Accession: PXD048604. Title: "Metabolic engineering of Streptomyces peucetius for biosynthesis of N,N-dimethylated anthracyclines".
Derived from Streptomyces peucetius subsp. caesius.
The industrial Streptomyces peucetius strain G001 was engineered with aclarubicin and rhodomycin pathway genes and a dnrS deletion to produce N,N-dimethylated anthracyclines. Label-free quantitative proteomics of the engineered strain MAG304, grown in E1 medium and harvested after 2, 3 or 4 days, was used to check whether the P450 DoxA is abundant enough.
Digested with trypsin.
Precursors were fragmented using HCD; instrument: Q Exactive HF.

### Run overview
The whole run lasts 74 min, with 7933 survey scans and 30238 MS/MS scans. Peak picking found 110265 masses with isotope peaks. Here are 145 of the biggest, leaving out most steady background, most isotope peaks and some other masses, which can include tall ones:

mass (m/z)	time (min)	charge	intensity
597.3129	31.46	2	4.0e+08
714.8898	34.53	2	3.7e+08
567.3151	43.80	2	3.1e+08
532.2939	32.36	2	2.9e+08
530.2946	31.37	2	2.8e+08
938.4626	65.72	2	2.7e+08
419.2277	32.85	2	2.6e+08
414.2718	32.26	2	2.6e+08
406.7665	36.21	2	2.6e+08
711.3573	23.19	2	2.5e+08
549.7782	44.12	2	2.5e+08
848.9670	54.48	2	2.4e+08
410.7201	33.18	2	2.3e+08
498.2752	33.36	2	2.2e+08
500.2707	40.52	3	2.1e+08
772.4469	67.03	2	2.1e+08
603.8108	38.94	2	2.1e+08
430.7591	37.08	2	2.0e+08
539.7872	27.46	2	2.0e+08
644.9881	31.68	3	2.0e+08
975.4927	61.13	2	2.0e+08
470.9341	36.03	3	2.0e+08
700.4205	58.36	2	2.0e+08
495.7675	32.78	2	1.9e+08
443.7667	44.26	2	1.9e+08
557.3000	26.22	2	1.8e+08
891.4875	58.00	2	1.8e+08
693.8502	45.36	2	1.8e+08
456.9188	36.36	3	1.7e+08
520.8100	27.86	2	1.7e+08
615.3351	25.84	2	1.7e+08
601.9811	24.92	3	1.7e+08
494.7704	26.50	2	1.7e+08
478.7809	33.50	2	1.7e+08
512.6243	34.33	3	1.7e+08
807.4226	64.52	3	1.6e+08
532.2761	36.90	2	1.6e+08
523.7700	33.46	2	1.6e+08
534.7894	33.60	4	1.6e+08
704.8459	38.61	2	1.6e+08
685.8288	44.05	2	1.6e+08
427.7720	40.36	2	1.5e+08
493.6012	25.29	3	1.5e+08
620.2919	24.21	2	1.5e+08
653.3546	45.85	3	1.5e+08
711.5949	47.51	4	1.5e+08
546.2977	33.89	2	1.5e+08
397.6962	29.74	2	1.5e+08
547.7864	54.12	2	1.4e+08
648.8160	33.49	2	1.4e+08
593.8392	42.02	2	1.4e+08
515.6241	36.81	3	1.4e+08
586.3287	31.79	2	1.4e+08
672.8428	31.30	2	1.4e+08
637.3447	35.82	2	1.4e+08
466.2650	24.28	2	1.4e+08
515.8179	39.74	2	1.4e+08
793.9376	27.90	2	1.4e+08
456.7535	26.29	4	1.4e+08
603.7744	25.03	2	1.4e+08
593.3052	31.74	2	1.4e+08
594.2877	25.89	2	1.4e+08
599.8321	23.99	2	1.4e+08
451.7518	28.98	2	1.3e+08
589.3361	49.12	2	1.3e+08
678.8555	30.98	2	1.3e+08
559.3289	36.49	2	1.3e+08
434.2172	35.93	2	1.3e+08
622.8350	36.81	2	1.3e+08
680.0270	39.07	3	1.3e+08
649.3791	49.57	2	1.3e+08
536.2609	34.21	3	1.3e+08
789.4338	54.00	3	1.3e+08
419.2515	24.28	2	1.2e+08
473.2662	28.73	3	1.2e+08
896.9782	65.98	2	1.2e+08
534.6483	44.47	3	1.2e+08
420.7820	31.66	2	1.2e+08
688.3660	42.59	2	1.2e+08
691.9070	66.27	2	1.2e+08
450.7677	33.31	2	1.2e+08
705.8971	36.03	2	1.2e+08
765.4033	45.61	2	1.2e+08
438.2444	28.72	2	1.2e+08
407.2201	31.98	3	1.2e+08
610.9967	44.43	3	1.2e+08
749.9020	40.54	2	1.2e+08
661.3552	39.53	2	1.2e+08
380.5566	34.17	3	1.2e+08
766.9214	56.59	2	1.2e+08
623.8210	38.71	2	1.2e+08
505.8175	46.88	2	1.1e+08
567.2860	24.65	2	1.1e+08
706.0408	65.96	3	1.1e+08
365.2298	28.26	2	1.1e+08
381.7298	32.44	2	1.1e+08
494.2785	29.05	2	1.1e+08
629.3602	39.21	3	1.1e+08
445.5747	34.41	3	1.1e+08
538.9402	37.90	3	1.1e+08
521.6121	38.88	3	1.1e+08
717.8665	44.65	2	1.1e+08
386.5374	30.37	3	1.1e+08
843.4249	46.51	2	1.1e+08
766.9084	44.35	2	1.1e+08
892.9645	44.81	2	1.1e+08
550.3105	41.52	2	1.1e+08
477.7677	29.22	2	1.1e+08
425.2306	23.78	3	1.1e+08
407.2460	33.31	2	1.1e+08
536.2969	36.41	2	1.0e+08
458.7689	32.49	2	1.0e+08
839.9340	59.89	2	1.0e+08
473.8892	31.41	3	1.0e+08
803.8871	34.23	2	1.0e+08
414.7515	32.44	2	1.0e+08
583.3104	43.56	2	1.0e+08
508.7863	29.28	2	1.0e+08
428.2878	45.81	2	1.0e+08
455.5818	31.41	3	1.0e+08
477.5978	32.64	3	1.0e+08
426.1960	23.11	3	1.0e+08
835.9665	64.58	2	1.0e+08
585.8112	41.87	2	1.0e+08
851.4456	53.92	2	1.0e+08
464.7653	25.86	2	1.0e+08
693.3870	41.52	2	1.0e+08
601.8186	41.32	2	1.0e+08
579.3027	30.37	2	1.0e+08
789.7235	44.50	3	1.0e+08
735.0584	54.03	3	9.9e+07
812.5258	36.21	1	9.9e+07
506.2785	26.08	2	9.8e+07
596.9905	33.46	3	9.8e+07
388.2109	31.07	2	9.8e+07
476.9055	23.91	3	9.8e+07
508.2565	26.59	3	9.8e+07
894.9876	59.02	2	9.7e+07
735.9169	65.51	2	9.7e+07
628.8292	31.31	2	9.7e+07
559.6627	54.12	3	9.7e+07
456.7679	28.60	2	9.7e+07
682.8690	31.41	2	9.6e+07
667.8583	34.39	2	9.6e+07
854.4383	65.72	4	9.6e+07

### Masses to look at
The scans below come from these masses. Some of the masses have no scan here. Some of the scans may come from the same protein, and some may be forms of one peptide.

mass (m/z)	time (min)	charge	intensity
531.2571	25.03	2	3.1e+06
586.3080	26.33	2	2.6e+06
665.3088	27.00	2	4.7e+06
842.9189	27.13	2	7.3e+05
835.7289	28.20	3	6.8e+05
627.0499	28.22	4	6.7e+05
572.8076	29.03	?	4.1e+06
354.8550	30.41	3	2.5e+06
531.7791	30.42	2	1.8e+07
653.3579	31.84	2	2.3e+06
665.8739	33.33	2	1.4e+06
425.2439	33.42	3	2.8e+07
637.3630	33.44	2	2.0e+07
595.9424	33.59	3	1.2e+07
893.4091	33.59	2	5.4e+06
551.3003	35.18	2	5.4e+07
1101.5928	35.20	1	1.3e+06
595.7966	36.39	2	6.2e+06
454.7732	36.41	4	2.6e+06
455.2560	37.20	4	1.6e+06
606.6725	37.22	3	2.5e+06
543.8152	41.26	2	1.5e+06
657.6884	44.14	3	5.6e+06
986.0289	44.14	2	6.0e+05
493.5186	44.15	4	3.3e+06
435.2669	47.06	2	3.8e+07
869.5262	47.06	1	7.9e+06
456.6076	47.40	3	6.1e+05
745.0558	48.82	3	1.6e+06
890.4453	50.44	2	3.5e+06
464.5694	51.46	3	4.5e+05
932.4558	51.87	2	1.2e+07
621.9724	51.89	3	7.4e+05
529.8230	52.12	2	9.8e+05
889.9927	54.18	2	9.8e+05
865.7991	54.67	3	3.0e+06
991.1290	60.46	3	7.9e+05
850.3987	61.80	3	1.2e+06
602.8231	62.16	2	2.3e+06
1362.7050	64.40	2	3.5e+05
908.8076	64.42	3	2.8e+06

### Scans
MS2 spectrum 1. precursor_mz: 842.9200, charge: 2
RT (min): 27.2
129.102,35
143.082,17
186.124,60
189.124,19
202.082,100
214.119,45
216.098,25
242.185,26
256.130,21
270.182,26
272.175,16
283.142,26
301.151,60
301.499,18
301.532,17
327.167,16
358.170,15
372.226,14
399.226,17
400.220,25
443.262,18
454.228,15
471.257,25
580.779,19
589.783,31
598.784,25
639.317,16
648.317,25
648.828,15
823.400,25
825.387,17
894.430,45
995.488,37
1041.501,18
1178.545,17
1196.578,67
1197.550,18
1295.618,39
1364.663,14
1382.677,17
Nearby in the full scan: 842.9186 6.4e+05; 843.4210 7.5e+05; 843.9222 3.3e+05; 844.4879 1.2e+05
Assignment: AATNLQSHATSNVSNVA - confident, 99%
Protein: Aminotransferase (OGH68_21660, A0ABY6IA23)
Marked peaks: 189.124 y2 | 143.082 b2 | 358.170 b4 | 471.257 b5 | 823.400 b8 | 894.430 b9 | 995.488 b10 | 1196.578 b12 | 598.784 b12^2 | 1295.618 b13 | 648.317 b13^2 | 1382.677 b14 | 1197.550 y12-17 | 454.228 b5-17 | 1178.545 b12-18 | 589.783 b12-18^2 | 639.317 b13-18^2 | 1364.663 b14-18 | 443.262 a5 | 186.124 internal-NV-28 | 202.082 internal-SN | 214.119 internal-NV | 216.098 internal-TN | 301.151 internal-SNV | 400.220 internal-ATNL

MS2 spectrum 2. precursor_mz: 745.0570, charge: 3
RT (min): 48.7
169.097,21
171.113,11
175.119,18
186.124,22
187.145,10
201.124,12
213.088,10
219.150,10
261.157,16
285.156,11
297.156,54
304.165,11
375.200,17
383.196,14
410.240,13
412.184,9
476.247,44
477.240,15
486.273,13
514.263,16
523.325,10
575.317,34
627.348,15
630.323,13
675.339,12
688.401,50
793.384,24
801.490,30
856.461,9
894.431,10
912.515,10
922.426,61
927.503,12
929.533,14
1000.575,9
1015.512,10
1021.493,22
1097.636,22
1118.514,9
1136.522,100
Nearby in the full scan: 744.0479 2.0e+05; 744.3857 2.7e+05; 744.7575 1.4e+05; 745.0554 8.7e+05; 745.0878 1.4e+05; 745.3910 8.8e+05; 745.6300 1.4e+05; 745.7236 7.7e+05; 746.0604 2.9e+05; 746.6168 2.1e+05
Assignment: TLRDSGYEVDPAQILVTNGGK - confident, 99%
Protein: Aminotransferase (OGH68_21660, A0ABY6IA23)
Marked peaks: 261.157 y3 | 375.200 y4 | 476.247 y5 | 575.317 y6 | 688.401 y7 | 801.490 y8 | 929.533 y9 | 1000.575 y10 | 1097.636 y11 | 186.124 b3^2 | 486.273 b4 | 630.323 b6 | 793.384 b7 | 922.426 b8 | 1021.493 b9 | 1136.522 b10 | 1015.512 b19^2 | 912.515 y9-17 | 1118.514 b10-18 | 187.145 a2 | 894.431 a8 | 169.097 internal-PA | 201.124 internal-VT | 213.088 internal-DP | 297.156 internal-PAQ | 383.196 internal-VDPA | 410.240 internal-PAQI | 412.184 internal-DPAQ | 523.325 internal-PAQIL

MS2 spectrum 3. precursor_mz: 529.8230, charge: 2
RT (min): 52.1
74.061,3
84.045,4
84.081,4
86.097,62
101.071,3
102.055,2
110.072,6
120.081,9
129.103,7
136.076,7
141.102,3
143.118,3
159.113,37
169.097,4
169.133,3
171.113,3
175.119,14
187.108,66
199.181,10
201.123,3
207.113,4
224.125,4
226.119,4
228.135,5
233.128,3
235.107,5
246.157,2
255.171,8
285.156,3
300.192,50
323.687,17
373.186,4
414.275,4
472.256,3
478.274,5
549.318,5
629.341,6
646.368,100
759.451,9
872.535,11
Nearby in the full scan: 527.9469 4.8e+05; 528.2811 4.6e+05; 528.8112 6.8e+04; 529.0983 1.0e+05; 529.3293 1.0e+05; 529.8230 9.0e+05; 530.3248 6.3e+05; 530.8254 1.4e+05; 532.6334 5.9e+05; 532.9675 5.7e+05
Assignment: SVLIPAGFVR - confident, 99%
Marked peaks: 175.119 y1 | 478.274 y4 | 549.318 y5 | 646.368 y6 | 323.687 y6^2 | 759.451 y7 | 872.535 y8 | 187.108 b2 | 300.192 b3 | 629.341 y6-17 | 169.097 b2-18 | 159.113 a2 | 226.119 internal-PAG | 373.186 internal-PAGF | 472.256 internal-PAGFV | 86.097 imm(L/I) | 120.081 imm(F)

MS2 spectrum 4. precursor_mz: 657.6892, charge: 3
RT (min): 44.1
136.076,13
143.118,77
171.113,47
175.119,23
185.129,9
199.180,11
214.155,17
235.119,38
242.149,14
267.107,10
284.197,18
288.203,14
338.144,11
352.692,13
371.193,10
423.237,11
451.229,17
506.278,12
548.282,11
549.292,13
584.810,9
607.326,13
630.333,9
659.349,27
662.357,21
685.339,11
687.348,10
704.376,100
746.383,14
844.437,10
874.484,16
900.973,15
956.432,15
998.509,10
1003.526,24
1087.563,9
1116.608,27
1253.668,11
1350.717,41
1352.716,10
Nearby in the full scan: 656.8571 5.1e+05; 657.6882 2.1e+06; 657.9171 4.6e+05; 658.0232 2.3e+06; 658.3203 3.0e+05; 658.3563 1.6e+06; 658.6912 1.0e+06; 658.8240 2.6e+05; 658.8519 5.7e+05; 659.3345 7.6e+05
Assignment: AVLAEHPHLEAVPTLSMR - confident, 99%
Marked peaks: 175.119 y1 | 506.278 y4 | 607.326 y5 | 704.376 y6 | 352.692 y6^2 | 874.484 y8 | 1003.526 y9 | 1116.608 y10 | 1253.668 y11 | 1350.717 y12 | 844.437 y15^2 | 900.973 y16^2 | 171.113 b2 | 284.197 b3 | 549.292 b10^2 | 584.810 b11^2 | 687.348 y6-17 | 143.118 a2 | 185.129 internal-LA | 235.119 internal-HP | 267.107 internal-EH | 338.144 internal-AEH | 451.229 internal-LAEH | 548.282 internal-PHLEA

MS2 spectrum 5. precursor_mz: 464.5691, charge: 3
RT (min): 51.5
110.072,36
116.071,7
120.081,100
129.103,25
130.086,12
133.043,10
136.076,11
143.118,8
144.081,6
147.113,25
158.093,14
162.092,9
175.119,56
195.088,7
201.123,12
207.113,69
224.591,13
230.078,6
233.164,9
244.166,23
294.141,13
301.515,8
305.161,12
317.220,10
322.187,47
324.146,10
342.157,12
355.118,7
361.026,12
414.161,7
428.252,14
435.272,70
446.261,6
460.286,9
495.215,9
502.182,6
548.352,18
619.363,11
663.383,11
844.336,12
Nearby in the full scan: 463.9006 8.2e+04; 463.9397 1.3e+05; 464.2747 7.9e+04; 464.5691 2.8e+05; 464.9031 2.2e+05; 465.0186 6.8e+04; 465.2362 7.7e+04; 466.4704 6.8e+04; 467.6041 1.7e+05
Assignment: FGHC(+57.02)LNDLLFR - confident, 99%
Protein: Formyltetrahydrofolate deformylase (purU, A0ABY6IAB0)
Marked peaks: 175.119 y1 | 322.187 y2 | 435.272 y3 | 548.352 y4 | 663.383 y5 | 342.157 b3 | 502.182 b4 | 844.336 b7 | 158.093 y1-17 | 305.161 y2-17 | 324.146 b3-18 | 414.161 b7-17^2 | 195.088 internal-GH | 230.078 internal-ND | 355.118 internal-GHC(+57.02) | 110.072 imm(H) | 120.081 imm(F) | 133.043 imm(C(cam))

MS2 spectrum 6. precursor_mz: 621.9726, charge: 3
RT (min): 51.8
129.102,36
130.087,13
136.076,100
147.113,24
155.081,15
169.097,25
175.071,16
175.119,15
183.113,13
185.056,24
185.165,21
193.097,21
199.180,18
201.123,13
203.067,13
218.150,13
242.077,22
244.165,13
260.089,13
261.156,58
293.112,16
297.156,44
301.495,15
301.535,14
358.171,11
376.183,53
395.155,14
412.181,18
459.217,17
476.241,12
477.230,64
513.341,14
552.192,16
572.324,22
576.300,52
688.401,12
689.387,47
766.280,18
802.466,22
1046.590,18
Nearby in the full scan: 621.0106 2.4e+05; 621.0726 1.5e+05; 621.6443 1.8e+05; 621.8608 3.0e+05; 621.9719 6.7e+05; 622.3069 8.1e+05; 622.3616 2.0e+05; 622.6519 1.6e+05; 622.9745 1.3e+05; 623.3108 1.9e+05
Assignment: DSGYEVDPAQILVTN(+0.98)GGK - confident, 99%
Protein: Aminotransferase (OGH68_21660, A0ABY6IA23)
Marked peaks: 147.113 y1 | 261.156 y3 | 376.183 y4 | 477.230 y5 | 576.300 y6 | 689.387 y7 | 802.466 y8 | 203.067 b2 | 260.089 b3 | 552.192 b5 | 766.280 b7 | 129.102 y1-18 | 130.087 y1-17 | 358.171 y4-18 | 459.217 y5-18 | 185.056 b2-18 | 242.077 b3-18 | 175.071 a2 | 169.097 internal-PA | 183.113 internal-VT-18 | 201.123 internal-VT | 293.112 internal-YE | 297.156 internal-PAQ | 412.181 internal-DPAQ | 136.076 imm(Y)

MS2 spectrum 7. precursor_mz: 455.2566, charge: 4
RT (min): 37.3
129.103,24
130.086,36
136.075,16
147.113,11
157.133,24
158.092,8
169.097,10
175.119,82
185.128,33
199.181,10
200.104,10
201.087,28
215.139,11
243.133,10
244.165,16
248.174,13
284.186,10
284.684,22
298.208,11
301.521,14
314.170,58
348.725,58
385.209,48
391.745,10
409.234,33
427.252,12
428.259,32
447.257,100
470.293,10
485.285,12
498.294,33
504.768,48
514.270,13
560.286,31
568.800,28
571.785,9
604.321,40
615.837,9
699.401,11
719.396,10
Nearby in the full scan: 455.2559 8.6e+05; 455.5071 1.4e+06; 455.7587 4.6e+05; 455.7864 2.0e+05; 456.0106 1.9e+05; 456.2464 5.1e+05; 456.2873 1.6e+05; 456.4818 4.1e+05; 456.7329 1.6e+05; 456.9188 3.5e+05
Assignment: IAELAIAQDGGTLRPHR - confident, 99%
Marked peaks: 175.119 y1 | 409.234 y3 | 447.257 y8^2 | 504.768 y9^2 | 568.800 y10^2 | 604.321 y11^2 | 185.128 b2 | 314.170 b3 | 427.252 b4 | 498.294 b5 | 158.092 y1-17 | 560.286 y10-17^2 | 157.133 a2 | 200.104 internal-AQ | 201.087 internal-AE | 215.139 internal-TL | 243.133 internal-EL | 385.209 internal-AELA | 428.259 internal-GTLR

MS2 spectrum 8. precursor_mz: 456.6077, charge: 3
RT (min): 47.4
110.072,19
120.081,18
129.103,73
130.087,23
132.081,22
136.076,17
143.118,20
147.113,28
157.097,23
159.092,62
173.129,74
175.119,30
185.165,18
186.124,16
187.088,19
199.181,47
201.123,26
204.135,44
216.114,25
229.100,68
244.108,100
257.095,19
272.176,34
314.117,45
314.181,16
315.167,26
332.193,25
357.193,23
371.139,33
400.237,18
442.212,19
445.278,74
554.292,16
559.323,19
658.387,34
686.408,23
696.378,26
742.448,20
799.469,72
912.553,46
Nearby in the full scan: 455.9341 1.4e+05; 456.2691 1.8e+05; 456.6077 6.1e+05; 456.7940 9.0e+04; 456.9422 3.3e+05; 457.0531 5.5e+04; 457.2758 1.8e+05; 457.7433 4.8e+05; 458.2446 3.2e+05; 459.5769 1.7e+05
Assignment: VGWIIGPK(+57.02)DVVK - tentative, 60% / VGWIIGPKD(+57.02)VVK - doubtful, 10% / something else - doubtful, 30%
Positional isomers that this scan does not fully resolve.
Protein: Aminotransferase (OGH68_21660, A0ABY6IA23), if the peptide is right
Marked peaks, assuming the first: 147.113 y1 | 173.129 y3^2 | 742.448 y6 | 799.469 y7 | 400.237 y7^2 | 912.553 y8 | 157.097 b2 | 130.087 y1-17 | 129.103 a2 | 357.193 internal-GWI | 159.092 imm(W)

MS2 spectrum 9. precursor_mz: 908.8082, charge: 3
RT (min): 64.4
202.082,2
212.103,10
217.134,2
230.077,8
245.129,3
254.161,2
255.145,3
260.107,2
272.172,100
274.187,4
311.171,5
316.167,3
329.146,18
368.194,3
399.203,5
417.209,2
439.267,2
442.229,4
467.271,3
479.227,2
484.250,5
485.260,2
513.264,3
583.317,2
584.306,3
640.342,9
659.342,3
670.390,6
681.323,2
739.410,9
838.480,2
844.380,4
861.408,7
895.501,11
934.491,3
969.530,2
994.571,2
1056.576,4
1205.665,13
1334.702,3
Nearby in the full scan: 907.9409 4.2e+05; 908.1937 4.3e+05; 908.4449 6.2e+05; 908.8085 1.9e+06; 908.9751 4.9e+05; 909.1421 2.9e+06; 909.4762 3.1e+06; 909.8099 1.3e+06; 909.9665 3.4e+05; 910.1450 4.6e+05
Assignment: NDVLAANYPFATIEPNVGVVGVPDPR - confident, 99%
Protein: Ribosome-binding ATPase YchF (ychF, A0ABY6IBD2)
Marked peaks: 272.172 y2 | 484.250 y4 | 583.317 y5 | 640.342 y6 | 739.410 y7 | 838.480 y8 | 895.501 y9 | 994.571 y10 | 1205.665 y12 | 1334.702 y13 | 230.077 b2 | 329.146 b3 | 442.229 b4 | 513.264 b5 | 584.306 b6 | 861.408 b8 | 254.161 y2-18 | 255.145 y2-17 | 659.342 y13-17^2 | 681.323 b7-17 | 844.380 b8-17 | 202.082 a2 | 212.103 internal-PN | 217.134 internal-PF-28 | 245.129 internal-PF | 311.171 internal-PNV | 316.167 internal-PFA | 368.194 internal-PNVG | 479.227 internal-YPFA

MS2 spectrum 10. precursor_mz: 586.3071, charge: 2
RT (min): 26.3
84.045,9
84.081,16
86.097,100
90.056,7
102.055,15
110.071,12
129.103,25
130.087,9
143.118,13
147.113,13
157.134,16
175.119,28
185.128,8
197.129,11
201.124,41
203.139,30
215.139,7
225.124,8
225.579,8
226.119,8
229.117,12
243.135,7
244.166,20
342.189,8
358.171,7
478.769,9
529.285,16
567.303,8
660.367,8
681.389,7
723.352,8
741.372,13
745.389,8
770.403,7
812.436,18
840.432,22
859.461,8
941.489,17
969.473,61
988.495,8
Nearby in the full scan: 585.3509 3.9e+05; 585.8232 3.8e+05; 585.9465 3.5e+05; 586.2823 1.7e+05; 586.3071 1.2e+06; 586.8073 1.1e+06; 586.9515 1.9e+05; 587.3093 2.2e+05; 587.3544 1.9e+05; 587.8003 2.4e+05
Assignment: GQRPQSSVELA - confident, 99%
Protein: Aminotransferase (OGH68_21660, A0ABY6IA23)
Marked peaks: 90.056 y1 | 203.139 y2 | 342.189 b3 | 567.303 b5 | 741.372 b7 | 840.432 b8 | 969.473 b9 | 185.128 y2-18 | 723.352 b7-18 | 812.436 a8 | 941.489 a9 | 84.045 imm(E-18) | 86.097 imm(L/I) | 102.055 imm(E)

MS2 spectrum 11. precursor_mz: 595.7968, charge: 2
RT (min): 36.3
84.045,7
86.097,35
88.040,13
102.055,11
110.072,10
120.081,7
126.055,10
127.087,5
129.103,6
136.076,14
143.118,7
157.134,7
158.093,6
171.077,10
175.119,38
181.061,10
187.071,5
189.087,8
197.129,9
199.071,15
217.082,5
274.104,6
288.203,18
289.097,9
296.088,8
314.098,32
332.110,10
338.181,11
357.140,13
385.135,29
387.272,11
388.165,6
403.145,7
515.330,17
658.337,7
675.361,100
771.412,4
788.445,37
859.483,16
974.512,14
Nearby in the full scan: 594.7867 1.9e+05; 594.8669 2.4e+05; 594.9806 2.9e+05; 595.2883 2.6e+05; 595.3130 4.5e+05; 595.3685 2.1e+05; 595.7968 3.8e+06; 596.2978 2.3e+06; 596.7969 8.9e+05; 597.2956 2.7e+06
Assignment: ESDAIC(+57.02)QVIR - confident, 99%
Protein: Ribosome-binding ATPase YchF (ychF, A0ABY6IBD2)
Marked peaks: 175.119 y1 | 288.203 y2 | 387.272 y3 | 515.330 y4 | 675.361 y5 | 338.181 y5^2 | 788.445 y6 | 859.483 y7 | 974.512 y8 | 217.082 b2 | 332.110 b3 | 403.145 b4 | 158.093 y1-17 | 658.337 y5-17 | 771.412 y6-17 | 199.071 b2-18 | 314.098 b3-18 | 385.135 b4-18 | 102.055 a1 | 189.087 a2 | 187.071 internal-DA | 274.104 internal-SDA | 289.097 internal-C(+57.02)Q | 388.165 internal-C(+57.02)QV | 84.045 imm(E-18) | 86.097 imm(L/I) | 88.040 imm(D)

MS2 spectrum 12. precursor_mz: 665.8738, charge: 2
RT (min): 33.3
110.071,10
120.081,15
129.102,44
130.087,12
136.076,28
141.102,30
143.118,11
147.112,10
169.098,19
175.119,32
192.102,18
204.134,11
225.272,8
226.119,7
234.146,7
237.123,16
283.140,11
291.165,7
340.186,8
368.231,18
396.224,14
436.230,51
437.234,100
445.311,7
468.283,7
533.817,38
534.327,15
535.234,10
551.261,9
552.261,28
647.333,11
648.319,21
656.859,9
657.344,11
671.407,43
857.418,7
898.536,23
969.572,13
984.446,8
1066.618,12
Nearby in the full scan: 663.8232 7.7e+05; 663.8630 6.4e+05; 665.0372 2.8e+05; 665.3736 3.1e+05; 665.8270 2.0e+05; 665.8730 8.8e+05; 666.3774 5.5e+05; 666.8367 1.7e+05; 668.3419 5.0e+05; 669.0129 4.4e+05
Assignment: YTPAGGLPELK(+57.02)K - leaning, 70% / something else - doubtful, 30%
Protein: Aminotransferase (OGH68_21660, A0ABY6IA23), if the peptide is right
Marked peaks: 147.112 y1 | 445.311 y3 | 671.407 y5 | 898.536 y8 | 969.572 y9 | 1066.618 y10 | 533.817 y10^2 | 129.102 y1-18 | 130.087 y1-17 | 237.123 a2 | 656.859 parent-18^2 | 226.119 internal-PAG | 283.140 internal-PAGG | 340.186 internal-LPE | 396.224 internal-PAGGL | 136.076 imm(Y)

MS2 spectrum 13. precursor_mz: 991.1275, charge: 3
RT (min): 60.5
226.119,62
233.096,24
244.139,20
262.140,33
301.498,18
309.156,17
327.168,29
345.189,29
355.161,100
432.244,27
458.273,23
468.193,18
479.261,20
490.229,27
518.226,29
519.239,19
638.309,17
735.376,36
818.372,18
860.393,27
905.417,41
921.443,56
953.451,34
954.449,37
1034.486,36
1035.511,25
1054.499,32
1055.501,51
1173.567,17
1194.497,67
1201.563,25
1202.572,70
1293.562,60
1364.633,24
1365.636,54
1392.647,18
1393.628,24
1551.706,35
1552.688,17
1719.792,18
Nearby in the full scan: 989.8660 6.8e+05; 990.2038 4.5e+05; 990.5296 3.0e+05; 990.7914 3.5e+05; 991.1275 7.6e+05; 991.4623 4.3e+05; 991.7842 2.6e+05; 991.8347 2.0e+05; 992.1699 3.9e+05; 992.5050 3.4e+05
Assignment: unidentified

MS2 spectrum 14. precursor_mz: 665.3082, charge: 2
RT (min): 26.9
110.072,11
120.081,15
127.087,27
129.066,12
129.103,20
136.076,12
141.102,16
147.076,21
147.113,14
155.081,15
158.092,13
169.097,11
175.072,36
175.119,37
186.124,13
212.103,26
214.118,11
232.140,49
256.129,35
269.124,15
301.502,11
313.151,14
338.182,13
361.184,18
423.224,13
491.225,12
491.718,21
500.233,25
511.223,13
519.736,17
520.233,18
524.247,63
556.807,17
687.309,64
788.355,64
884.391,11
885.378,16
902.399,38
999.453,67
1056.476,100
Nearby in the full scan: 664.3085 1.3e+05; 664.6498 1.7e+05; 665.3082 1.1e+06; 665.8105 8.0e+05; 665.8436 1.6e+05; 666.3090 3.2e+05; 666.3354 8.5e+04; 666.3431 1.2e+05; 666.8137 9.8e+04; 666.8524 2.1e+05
Assignment: SSVGPNTYYEGR - confident, 99%
Marked peaks: 175.119 y1 | 232.140 y2 | 361.184 y3 | 524.247 y4 | 687.309 y5 | 788.355 y6 | 902.399 y7 | 999.453 y8 | 500.233 y8^2 | 1056.476 y9 | 175.072 b2 | 158.092 y1-17 | 884.391 y7-18 | 885.378 y7-17 | 491.225 y8-18^2 | 491.718 y8-17^2 | 519.736 y9-18^2 | 520.233 y9-17^2 | 256.129 b3-18 | 313.151 b4-18 | 147.076 a2 | 127.087 internal-GP-28 | 155.081 internal-GP | 212.103 internal-PN | 269.124 internal-GPN | 136.076 imm(Y)

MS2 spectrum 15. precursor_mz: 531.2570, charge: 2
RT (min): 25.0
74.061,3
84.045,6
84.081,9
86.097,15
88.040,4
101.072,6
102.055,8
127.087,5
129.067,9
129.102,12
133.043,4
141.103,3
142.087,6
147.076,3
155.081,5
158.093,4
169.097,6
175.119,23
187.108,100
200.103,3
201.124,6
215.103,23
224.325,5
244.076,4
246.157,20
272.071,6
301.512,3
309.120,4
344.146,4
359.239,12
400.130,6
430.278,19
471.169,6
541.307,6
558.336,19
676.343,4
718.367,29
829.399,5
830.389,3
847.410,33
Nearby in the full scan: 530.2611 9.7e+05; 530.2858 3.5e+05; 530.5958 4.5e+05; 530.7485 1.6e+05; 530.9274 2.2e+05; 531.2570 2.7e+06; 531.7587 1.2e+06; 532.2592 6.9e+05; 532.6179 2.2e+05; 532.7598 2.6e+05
Assignment: DVEC(+57.02)QALAR - confident, 99%
Protein: Formyltetrahydrofolate deformylase (purU, A0ABY6IAB0)
Marked peaks: 175.119 y1 | 246.157 y2 | 359.239 y3 | 430.278 y4 | 558.336 y5 | 718.367 y6 | 847.410 y7 | 215.103 b2 | 344.146 b3 | 158.093 y1-17 | 541.307 y5-17 | 829.399 y7-18 | 830.389 y7-17 | 88.040 a1 | 187.108 a2 | 200.103 internal-QA | 84.045 imm(E-18) | 86.097 imm(L/I) | 101.072 imm(Q) | 102.055 imm(E) | 133.043 imm(C(cam))

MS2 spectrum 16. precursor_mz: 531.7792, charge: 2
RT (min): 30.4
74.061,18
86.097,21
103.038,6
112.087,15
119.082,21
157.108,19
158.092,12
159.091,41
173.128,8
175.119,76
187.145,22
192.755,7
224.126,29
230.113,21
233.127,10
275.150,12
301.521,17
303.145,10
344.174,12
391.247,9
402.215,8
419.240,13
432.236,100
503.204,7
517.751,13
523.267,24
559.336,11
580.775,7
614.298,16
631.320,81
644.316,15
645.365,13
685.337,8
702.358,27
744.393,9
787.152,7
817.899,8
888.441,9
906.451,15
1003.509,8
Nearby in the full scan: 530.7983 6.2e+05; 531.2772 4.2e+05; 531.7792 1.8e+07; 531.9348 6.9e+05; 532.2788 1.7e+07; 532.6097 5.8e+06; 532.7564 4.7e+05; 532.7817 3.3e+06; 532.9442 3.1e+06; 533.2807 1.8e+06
Assignment: RYVPDAWR - confident, 99%
Marked peaks: 175.119 y1 | 432.236 y3 | 644.316 y5 | 906.451 y7 | 419.240 b3 | 631.320 b5 | 702.358 b6 | 888.441 b7 | 157.108 y1-18 | 158.092 y1-17 | 344.174 y2-17 | 303.145 b2-17 | 402.215 b3-17 | 614.298 b5-17 | 685.337 b6-17 | 391.247 a3 | 523.267 parent-17^2 | 112.087 imm(R-17) | 159.091 imm(W)

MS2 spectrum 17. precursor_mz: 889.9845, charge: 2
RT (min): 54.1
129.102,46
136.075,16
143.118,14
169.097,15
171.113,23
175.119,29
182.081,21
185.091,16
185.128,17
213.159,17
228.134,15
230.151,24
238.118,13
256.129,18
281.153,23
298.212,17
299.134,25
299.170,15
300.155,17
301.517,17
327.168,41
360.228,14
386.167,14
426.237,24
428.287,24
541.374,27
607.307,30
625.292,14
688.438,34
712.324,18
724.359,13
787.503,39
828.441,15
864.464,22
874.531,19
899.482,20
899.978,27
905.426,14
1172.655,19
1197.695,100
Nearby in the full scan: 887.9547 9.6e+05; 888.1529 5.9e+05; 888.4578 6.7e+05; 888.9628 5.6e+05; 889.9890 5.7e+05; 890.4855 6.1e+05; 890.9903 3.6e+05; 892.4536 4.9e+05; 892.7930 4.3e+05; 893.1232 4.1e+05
Assignment: TKVVLFVSPSNPTGAVY - fairly confident, 90%
Protein: Aminotransferase (OGH68_21660, A0ABY6IA23)
Marked peaks: 182.081 y1 | 281.153 y2 | 607.307 y6 | 905.426 y9 | 230.151 b2 | 428.287 b4 | 541.374 b5 | 688.438 b6 | 787.503 b7 | 874.531 b8 | 1172.655 b11 | 228.134 internal-GAV | 238.118 internal-PTG-18 | 256.129 internal-PTG | 299.134 internal-PSN | 327.168 internal-PTGA | 360.228 internal-VLF | 386.167 internal-SPSN | 426.237 internal-PTGAV | 136.075 imm(Y)

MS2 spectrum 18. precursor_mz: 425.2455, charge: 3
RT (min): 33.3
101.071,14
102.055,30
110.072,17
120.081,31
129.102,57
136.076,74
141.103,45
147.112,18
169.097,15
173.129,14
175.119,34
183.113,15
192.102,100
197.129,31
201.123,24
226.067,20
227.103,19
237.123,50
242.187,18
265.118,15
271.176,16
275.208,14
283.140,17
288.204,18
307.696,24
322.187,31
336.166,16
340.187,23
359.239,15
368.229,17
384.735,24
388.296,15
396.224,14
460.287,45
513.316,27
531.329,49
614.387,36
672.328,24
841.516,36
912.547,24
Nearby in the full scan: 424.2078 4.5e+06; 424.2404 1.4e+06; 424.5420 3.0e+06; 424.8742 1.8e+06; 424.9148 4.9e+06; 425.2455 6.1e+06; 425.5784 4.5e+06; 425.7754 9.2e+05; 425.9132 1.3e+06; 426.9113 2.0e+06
Assignment: YTPAGGLPELKK - confident, 99%
Protein: Aminotransferase (OGH68_21660, A0ABY6IA23)
Marked peaks: 147.112 y1 | 275.208 y2 | 388.296 y3 | 614.387 y5 | 307.696 y5^2 | 841.516 y8 | 912.547 y9 | 265.118 b2 | 129.102 y1-18 | 237.123 a2 | 283.140 internal-PAGG | 340.187 internal-LPE | 396.224 internal-PAGGL | 102.055 imm(E) | 136.076 imm(Y)

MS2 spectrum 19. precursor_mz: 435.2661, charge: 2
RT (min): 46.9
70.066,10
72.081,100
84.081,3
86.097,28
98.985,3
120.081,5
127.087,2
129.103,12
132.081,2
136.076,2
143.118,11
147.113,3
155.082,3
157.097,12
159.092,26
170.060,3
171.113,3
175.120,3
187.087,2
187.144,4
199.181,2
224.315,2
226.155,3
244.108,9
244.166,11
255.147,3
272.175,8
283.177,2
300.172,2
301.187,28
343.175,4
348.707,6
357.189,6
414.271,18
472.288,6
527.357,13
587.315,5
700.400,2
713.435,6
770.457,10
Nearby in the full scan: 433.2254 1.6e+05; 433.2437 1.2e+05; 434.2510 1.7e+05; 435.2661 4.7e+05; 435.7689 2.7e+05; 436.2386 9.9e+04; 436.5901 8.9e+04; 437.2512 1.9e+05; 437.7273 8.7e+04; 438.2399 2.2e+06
Assignment: VGWIIGPK - confident, 99%
Protein: Aminotransferase (OGH68_21660, A0ABY6IA23)
Marked peaks: 147.113 y1 | 244.166 y2 | 301.187 y3 | 414.271 y4 | 527.357 y5 | 713.435 y6 | 770.457 y7 | 157.097 b2 | 343.175 b3 | 226.155 y2-18 | 283.177 y3-18 | 348.707 y6-17^2 | 129.103 a2 | 127.087 internal-GP-28 | 143.118 internal-IG-28 | 155.082 internal-GP | 171.113 internal-IG | 244.108 internal-GW | 272.175 internal-WI-28 | 300.172 internal-WI | 357.189 internal-GWI | 70.066 imm(P) | 72.081 imm(V) | 84.081 imm(K-17) | 86.097 imm(L/I) | 159.092 imm(W)

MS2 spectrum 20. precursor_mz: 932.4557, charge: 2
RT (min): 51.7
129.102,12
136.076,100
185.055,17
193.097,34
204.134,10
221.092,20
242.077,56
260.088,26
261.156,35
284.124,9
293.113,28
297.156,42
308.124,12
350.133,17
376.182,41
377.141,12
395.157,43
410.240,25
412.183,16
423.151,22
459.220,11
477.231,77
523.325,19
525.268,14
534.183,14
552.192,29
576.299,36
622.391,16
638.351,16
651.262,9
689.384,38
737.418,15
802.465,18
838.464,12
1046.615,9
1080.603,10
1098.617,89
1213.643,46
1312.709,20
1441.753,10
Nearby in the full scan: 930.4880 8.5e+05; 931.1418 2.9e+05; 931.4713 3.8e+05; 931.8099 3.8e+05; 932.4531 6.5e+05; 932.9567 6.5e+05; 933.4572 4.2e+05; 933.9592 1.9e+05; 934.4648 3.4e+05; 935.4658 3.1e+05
The same neutral mass as scan 6, at another charge and at about the same time. The peaks in common include that scan's b3, b5, y3, y4, y5, y6, y7 and y8.
Assignment: DSGYEVDPAQILVTN(+0.98)GGK - confident, 99%
Protein: Aminotransferase (OGH68_21660, A0ABY6IA23)
Marked peaks: 204.134 y2 | 261.156 y3 | 376.182 y4 | 477.231 y5 | 576.299 y6 | 689.384 y7 | 802.465 y8 | 1098.617 y11 | 1213.643 y12 | 1312.709 y13 | 1441.753 y14 | 260.088 b3 | 423.151 b4 | 552.192 b5 | 651.262 b6 | 129.102 y1-18 | 459.220 y5-18 | 1080.603 y11-18 | 185.055 b2-18 | 242.077 b3-18 | 534.183 b5-18 | 395.157 a4 | 193.097 internal-GY-28 | 221.092 internal-GY | 284.124 internal-DPA | 293.113 internal-YE | 297.156 internal-PAQ | 308.124 internal-SGY | 350.133 internal-GYE | 410.240 internal-PAQI | 412.183 internal-DPAQ | 523.325 internal-PAQIL | 622.391 internal-PAQILV | 136.076 imm(Y)

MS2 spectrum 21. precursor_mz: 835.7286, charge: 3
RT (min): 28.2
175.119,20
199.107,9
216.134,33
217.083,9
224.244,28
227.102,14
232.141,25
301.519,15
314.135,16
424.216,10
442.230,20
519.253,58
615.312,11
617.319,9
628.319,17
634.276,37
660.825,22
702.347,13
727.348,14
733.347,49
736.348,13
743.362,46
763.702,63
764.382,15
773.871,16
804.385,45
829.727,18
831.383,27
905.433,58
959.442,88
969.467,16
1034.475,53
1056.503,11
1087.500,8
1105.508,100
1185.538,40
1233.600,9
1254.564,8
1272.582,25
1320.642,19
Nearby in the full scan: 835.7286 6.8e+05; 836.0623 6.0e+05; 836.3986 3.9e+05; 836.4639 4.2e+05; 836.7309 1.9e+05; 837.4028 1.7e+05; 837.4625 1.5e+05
Assignment: TDVRTEEQPESKAETAVDSAEGR - confident, 99%
Marked peaks: 175.119 y1 | 232.141 y2 | 519.253 y5 | 634.276 y6 | 733.347 y7 | 804.385 y8 | 905.433 y9 | 1034.475 y10 | 1105.508 y11 | 1233.600 y12 | 1320.642 y13 | 660.825 y13^2 | 773.871 y15^2 | 763.702 y21^3 | 217.083 b2 | 702.347 b6 | 831.383 b7 | 959.442 b8 | 1056.503 b9 | 1185.538 b10 | 1272.582 b11 | 736.348 b13^2 | 1087.500 y11-18 | 1254.564 b11-18 | 727.348 b13-18^2 | 829.727 parent-18^3 | 199.107 internal-PE-28 | 216.134 internal-SK | 227.102 internal-PE | 314.135 internal-PES | 442.230 internal-PESK

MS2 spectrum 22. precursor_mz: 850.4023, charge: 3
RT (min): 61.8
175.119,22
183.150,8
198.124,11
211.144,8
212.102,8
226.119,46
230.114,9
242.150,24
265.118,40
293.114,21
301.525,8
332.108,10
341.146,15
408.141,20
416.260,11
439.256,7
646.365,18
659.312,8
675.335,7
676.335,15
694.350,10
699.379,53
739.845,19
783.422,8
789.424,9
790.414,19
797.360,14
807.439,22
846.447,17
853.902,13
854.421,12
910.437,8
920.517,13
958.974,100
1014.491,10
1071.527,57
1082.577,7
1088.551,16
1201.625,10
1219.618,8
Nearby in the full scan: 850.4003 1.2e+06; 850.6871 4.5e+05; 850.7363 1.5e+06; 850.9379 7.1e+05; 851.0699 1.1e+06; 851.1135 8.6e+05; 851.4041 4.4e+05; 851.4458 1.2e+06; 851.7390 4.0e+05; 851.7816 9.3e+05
Assignment: YEDPQPLLDEIAEMDEASATRR - fairly confident, 90%
Marked peaks: 175.119 y1 | 790.414 y7 | 675.335 y12^2 | 739.845 y13^2 | 797.360 y14^2 | 853.902 y15^2 | 910.437 y16^2 | 958.974 y17^2 | 1071.527 y19^2 | 293.114 b2 | 408.141 b3 | 1014.491 y18-17^2 | 265.118 a2 | 183.150 internal-PL-28 | 198.124 internal-PQ-28 | 211.144 internal-PL | 212.102 internal-ASA-18 | 226.119 internal-PQ | 230.114 internal-ASA | 341.146 internal-DPQ | 439.256 internal-PLLD

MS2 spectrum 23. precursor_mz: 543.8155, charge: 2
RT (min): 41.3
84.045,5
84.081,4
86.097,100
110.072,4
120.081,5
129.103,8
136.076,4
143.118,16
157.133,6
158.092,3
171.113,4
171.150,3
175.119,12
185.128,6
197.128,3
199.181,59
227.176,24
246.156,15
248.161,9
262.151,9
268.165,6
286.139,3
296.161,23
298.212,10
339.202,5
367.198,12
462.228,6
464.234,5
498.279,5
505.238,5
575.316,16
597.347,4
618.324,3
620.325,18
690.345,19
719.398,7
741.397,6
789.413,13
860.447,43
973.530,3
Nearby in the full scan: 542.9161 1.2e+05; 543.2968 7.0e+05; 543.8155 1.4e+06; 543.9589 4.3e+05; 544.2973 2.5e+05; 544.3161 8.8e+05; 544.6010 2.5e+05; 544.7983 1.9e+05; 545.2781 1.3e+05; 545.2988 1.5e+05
Assignment: IIAVDLAESR - fairly confident, 90%
Marked peaks: 175.119 y1 | 262.151 y2 | 462.228 y4 | 575.316 y5 | 690.345 y6 | 789.413 y7 | 860.447 y8 | 973.530 y9 | 227.176 b2 | 298.212 b3 | 158.092 y1-17 | 199.181 a2 | 143.118 internal-AV-28 | 157.133 internal-IA-28 | 171.113 internal-AV | 185.128 internal-IA | 286.139 internal-AVD | 84.045 imm(E-18) | 86.097 imm(L/I)

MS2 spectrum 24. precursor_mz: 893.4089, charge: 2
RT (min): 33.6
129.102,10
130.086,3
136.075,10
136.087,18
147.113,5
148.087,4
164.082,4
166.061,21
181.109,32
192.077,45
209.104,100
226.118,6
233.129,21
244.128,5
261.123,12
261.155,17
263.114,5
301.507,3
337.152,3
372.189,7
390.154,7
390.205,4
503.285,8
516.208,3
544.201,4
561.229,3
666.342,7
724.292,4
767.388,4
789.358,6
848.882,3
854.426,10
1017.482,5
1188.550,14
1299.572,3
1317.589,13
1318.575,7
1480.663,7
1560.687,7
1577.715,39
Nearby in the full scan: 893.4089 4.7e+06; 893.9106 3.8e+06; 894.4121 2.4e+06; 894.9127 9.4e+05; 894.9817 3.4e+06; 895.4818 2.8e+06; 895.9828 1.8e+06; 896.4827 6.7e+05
Assignment: AHPYEGNYSTYLENK - confident, 99%
Marked peaks: 147.113 y1 | 261.155 y2 | 390.205 y3 | 503.285 y4 | 666.342 y5 | 767.388 y6 | 854.426 y7 | 1017.482 y8 | 1188.550 y10 | 1317.589 y11 | 1480.663 y12 | 1577.715 y13 | 789.358 y13^2 | 209.104 b2 | 129.102 y1-18 | 130.086 y1-17 | 244.128 y2-17 | 372.189 y3-18 | 1299.572 y11-18 | 1560.687 y13-17 | 848.882 y14-18^2 | 181.109 a2 | 233.129 internal-PY-28 | 261.123 internal-PY | 561.229 internal-PYEGN | 724.292 internal-PYEGNY | 136.075 imm(Y)

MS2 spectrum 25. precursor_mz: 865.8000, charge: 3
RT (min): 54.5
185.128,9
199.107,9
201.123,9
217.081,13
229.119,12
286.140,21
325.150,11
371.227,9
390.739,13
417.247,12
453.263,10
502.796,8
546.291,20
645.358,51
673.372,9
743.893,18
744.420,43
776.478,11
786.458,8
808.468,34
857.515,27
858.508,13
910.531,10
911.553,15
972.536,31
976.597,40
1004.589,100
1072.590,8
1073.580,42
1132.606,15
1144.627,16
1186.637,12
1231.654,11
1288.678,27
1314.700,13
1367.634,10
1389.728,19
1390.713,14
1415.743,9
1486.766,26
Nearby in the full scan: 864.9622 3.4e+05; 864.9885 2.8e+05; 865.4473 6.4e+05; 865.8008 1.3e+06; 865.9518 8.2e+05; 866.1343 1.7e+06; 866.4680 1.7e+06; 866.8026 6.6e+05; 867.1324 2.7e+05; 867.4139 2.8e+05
Assignment: (+57.02)-LDGIAMRVPVPTGSATDLVVELER - doubtful, 35% / LDGIAM(+57.02)RVPVPTGSATDLVVELER - doubtful, 20% / something else - tentative, 45%
Positional isomers that this scan does not fully resolve.
Marked peaks, assuming the first: 417.247 y3 | 546.291 y4 | 645.358 y5 | 744.420 y6 | 857.515 y7 | 972.536 y8 | 1073.580 y9 | 1144.627 y10 | 1231.654 y11 | 1288.678 y12 | 1389.728 y13 | 1486.766 y14 | 743.893 y14^2 | 286.140 b2 | 325.150 b3-18 | 185.128 internal-IA | 199.107 internal-PT | 201.123 internal-DL-28 | 217.081 internal-TD | 229.119 internal-DL

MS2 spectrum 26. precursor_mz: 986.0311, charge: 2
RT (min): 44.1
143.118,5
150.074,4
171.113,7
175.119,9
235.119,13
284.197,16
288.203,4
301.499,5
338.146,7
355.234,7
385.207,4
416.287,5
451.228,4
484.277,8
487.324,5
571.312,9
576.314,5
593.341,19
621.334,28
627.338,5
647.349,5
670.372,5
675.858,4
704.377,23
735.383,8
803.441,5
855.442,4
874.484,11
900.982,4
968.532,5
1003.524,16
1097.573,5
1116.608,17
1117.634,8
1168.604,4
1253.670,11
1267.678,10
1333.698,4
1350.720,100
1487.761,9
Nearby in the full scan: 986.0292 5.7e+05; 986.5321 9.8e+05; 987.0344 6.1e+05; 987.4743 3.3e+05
The same neutral mass as scan 4, at another charge and at about the same time. Recurring here: scan 4's y1, y6, y8, y9, y10, y11, y12 and y16^2.
Assignment: AVLAEHPHLEAVPTLSMR - confident, 99%
Marked peaks: 175.119 y1 | 704.377 y6 | 803.441 y7 | 874.484 y8 | 1003.524 y9 | 1116.608 y10 | 1253.670 y11 | 627.338 y11^2 | 1350.720 y12 | 675.858 y12^2 | 900.982 y16^2 | 171.113 b2 | 284.197 b3 | 355.234 b4 | 484.277 b5 | 621.334 b6 | 855.442 b8 | 968.532 b9 | 1097.573 b10 | 1168.604 b11 | 1267.678 b12 | 1333.698 y12-17 | 735.383 y13-18^2 | 143.118 a2 | 593.341 a6 | 235.119 internal-HP | 338.146 internal-AEH | 451.228 internal-LAEH | 647.349 internal-PHLEAV

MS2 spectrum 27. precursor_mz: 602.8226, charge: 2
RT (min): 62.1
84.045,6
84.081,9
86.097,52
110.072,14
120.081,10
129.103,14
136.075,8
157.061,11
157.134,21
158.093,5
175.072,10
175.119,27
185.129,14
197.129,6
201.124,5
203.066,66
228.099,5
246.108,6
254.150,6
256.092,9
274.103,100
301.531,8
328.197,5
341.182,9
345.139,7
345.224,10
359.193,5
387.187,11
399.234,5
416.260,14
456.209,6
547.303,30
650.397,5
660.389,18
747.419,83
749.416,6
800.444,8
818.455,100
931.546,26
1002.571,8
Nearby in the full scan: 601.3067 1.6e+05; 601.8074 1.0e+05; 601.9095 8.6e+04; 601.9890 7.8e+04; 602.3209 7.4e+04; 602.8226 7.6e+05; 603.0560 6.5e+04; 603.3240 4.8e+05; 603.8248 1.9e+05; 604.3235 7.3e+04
Assignment: SDALASLMAGLR - confident, 99%
Marked peaks: 175.119 y1 | 345.224 y3 | 416.260 y4 | 547.303 y5 | 660.389 y6 | 747.419 y7 | 818.455 y8 | 931.546 y9 | 1002.571 y10 | 203.066 b2 | 274.103 b3 | 387.187 b4 | 158.093 y1-17 | 328.197 y3-17 | 399.234 y4-17 | 800.444 y8-18 | 256.092 b3-18 | 175.072 a2 | 246.108 a3 | 359.193 a4 | 157.134 internal-AL-28 | 185.129 internal-AL | 201.124 internal-SL | 86.097 imm(L/I)

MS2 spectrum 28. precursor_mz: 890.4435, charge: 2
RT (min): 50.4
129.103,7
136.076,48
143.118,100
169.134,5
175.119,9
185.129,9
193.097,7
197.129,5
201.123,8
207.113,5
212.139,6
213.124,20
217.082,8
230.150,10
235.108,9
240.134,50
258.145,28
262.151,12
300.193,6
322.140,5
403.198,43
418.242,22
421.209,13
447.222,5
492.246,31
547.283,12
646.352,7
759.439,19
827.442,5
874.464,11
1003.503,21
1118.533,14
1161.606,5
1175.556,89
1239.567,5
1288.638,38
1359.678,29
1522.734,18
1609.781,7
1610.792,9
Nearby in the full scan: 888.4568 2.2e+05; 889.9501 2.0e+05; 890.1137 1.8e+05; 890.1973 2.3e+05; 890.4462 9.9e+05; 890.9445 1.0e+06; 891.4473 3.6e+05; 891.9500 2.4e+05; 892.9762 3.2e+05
Assignment: (+57.02)-LSYALGDEDLVEGVSR - fairly confident, 85% / something else - doubtful, 15%
Protein: Aminotransferase (OGH68_21660, A0ABY6IA23)
Marked peaks: 175.119 y1 | 262.151 y2 | 418.242 y4 | 547.283 y5 | 646.352 y6 | 759.439 y7 | 874.464 y8 | 1003.503 y9 | 1118.533 y10 | 1175.556 y11 | 1288.638 y12 | 1359.678 y13 | 1522.734 y14 | 1609.781 y15 | 258.145 b2 | 421.209 b3 | 492.246 b4 | 240.134 b2-18 | 403.198 b3-18 | 143.118 a1 | 230.150 a2 | 185.129 internal-AL | 207.113 internal-YA-28 | 235.108 internal-YA | 322.140 internal-SYA | 136.076 imm(Y) | 1610.792 y15 13C

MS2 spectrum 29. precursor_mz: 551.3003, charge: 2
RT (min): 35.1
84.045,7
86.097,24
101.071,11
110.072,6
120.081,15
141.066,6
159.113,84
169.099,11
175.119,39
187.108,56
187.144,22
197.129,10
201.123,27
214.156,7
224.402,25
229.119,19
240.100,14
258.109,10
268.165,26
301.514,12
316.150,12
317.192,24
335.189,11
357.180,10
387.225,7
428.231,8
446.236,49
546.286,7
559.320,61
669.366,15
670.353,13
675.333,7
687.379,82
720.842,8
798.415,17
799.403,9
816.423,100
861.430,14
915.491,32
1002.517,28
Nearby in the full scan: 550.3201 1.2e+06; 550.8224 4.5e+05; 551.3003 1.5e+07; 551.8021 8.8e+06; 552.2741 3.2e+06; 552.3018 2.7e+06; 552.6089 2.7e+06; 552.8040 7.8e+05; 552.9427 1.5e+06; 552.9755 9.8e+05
Assignment: VSVEQLEAAR - confident, 99%
Protein: Aminotransferase (OGH68_21660, A0ABY6IA23)
Marked peaks: 175.119 y1 | 317.192 y3 | 446.236 y4 | 559.320 y5 | 687.379 y6 | 816.423 y7 | 915.491 y8 | 1002.517 y9 | 187.108 b2 | 669.366 y6-18 | 670.353 y6-17 | 335.189 y6-18^2 | 798.415 y7-18 | 799.403 y7-17 | 169.099 b2-18 | 268.165 b3-18 | 159.113 a2 | 201.123 internal-VE-28 | 229.119 internal-VE | 240.100 internal-EQ-18 | 258.109 internal-EQ | 316.150 internal-SVE | 357.180 internal-VEQ | 84.045 imm(E-18) | 86.097 imm(L/I) | 101.071 imm(Q)

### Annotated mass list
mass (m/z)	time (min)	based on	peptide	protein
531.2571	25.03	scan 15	DVEC(+57.02)QALAR	purU
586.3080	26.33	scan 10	GQRPQSSVELA	Aminotransferase (A0ABY6IA23)
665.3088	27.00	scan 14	SSVGPNTYYEGR	-
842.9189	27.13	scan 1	AATNLQSHATSNVSNVA	Aminotransferase (A0ABY6IA23)
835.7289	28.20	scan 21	TDVRTEEQPESKAETAVDSAEGR	-
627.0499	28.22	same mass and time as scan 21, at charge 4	TDVRTEEQPESKAETAVDSAEGR	-
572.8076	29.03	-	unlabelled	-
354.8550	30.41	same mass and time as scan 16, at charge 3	RYVPDAWR	-
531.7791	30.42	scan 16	RYVPDAWR	-
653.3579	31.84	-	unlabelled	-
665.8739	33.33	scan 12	YTPAGGLPELK(+57.02)K (uncertain)	Aminotransferase (A0ABY6IA23), if the peptide is right
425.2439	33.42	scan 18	YTPAGGLPELKK	Aminotransferase (A0ABY6IA23)
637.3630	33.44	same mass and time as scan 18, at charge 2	YTPAGGLPELKK	Aminotransferase (A0ABY6IA23)
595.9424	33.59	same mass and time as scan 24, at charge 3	AHPYEGNYSTYLENK	-
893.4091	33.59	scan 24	AHPYEGNYSTYLENK	-
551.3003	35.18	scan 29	VSVEQLEAAR	Aminotransferase (A0ABY6IA23)
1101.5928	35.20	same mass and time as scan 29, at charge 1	VSVEQLEAAR	Aminotransferase (A0ABY6IA23)
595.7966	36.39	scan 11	ESDAIC(+57.02)QVIR	ychF
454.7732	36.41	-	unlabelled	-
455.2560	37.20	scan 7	IAELAIAQDGGTLRPHR	-
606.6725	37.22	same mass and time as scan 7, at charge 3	IAELAIAQDGGTLRPHR	-
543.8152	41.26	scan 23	IIAVDLAESR	-
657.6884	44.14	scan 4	AVLAEHPHLEAVPTLSMR	-
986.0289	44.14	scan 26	AVLAEHPHLEAVPTLSMR	-
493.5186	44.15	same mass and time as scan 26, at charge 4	AVLAEHPHLEAVPTLSMR	-
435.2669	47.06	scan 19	VGWIIGPK	Aminotransferase (A0ABY6IA23)
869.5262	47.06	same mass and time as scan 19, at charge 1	VGWIIGPK	Aminotransferase (A0ABY6IA23)
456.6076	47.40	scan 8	VGWIIGPK(+57.02)DVVK (uncertain)	Aminotransferase (A0ABY6IA23), if the peptide is right
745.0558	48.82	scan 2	TLRDSGYEVDPAQILVTNGGK	Aminotransferase (A0ABY6IA23)
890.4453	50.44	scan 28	(+57.02)-LSYALGDEDLVEGVSR	Aminotransferase (A0ABY6IA23)
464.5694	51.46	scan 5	FGHC(+57.02)LNDLLFR	purU
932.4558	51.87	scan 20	DSGYEVDPAQILVTN(+0.98)GGK	Aminotransferase (A0ABY6IA23)
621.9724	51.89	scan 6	DSGYEVDPAQILVTN(+0.98)GGK	Aminotransferase (A0ABY6IA23)
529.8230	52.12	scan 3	SVLIPAGFVR	-
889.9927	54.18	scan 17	TKVVLFVSPSNPTGAVY	Aminotransferase (A0ABY6IA23)
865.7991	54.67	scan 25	(+57.02)-LDGIAMRVPVPTGSATDLVVELER (only a guess)	-
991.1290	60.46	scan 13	unlabelled	-
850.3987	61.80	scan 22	YEDPQPLLDEIAEMDEASATRR	-
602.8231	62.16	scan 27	SDALASLMAGLR	-
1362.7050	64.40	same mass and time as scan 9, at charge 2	NDVLAANYPFATIEPNVGVVGVPDPR	ychF
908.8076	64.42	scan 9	NDVLAANYPFATIEPNVGVVGVPDPR	ychF

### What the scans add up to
- Scans 1, 2, 6, 10, 17, 18, 19, 20, 28 and 29: 9 peptides of Aminotransferase (OGH68_21660, A0ABY6IA23). These scans cover residues 73-84, 90-110, 161-170, 174-190, 256-263, 268-284, 348-358 and 383-398 of its 408 residues. Scans 8 and 12 may belong here too.
- Scans 5 and 15: 2 peptides of Formyltetrahydrofolate deformylase (purU, A0ABY6IAB0). These scans cover residues 96-106 and 254-262 of its 283 residues.
- Scans 9 and 11: 2 peptides of Ribosome-binding ATPase YchF (ychF, A0ABY6IBD2). These scans cover residues 25-50 and 96-105 of its 362 residues.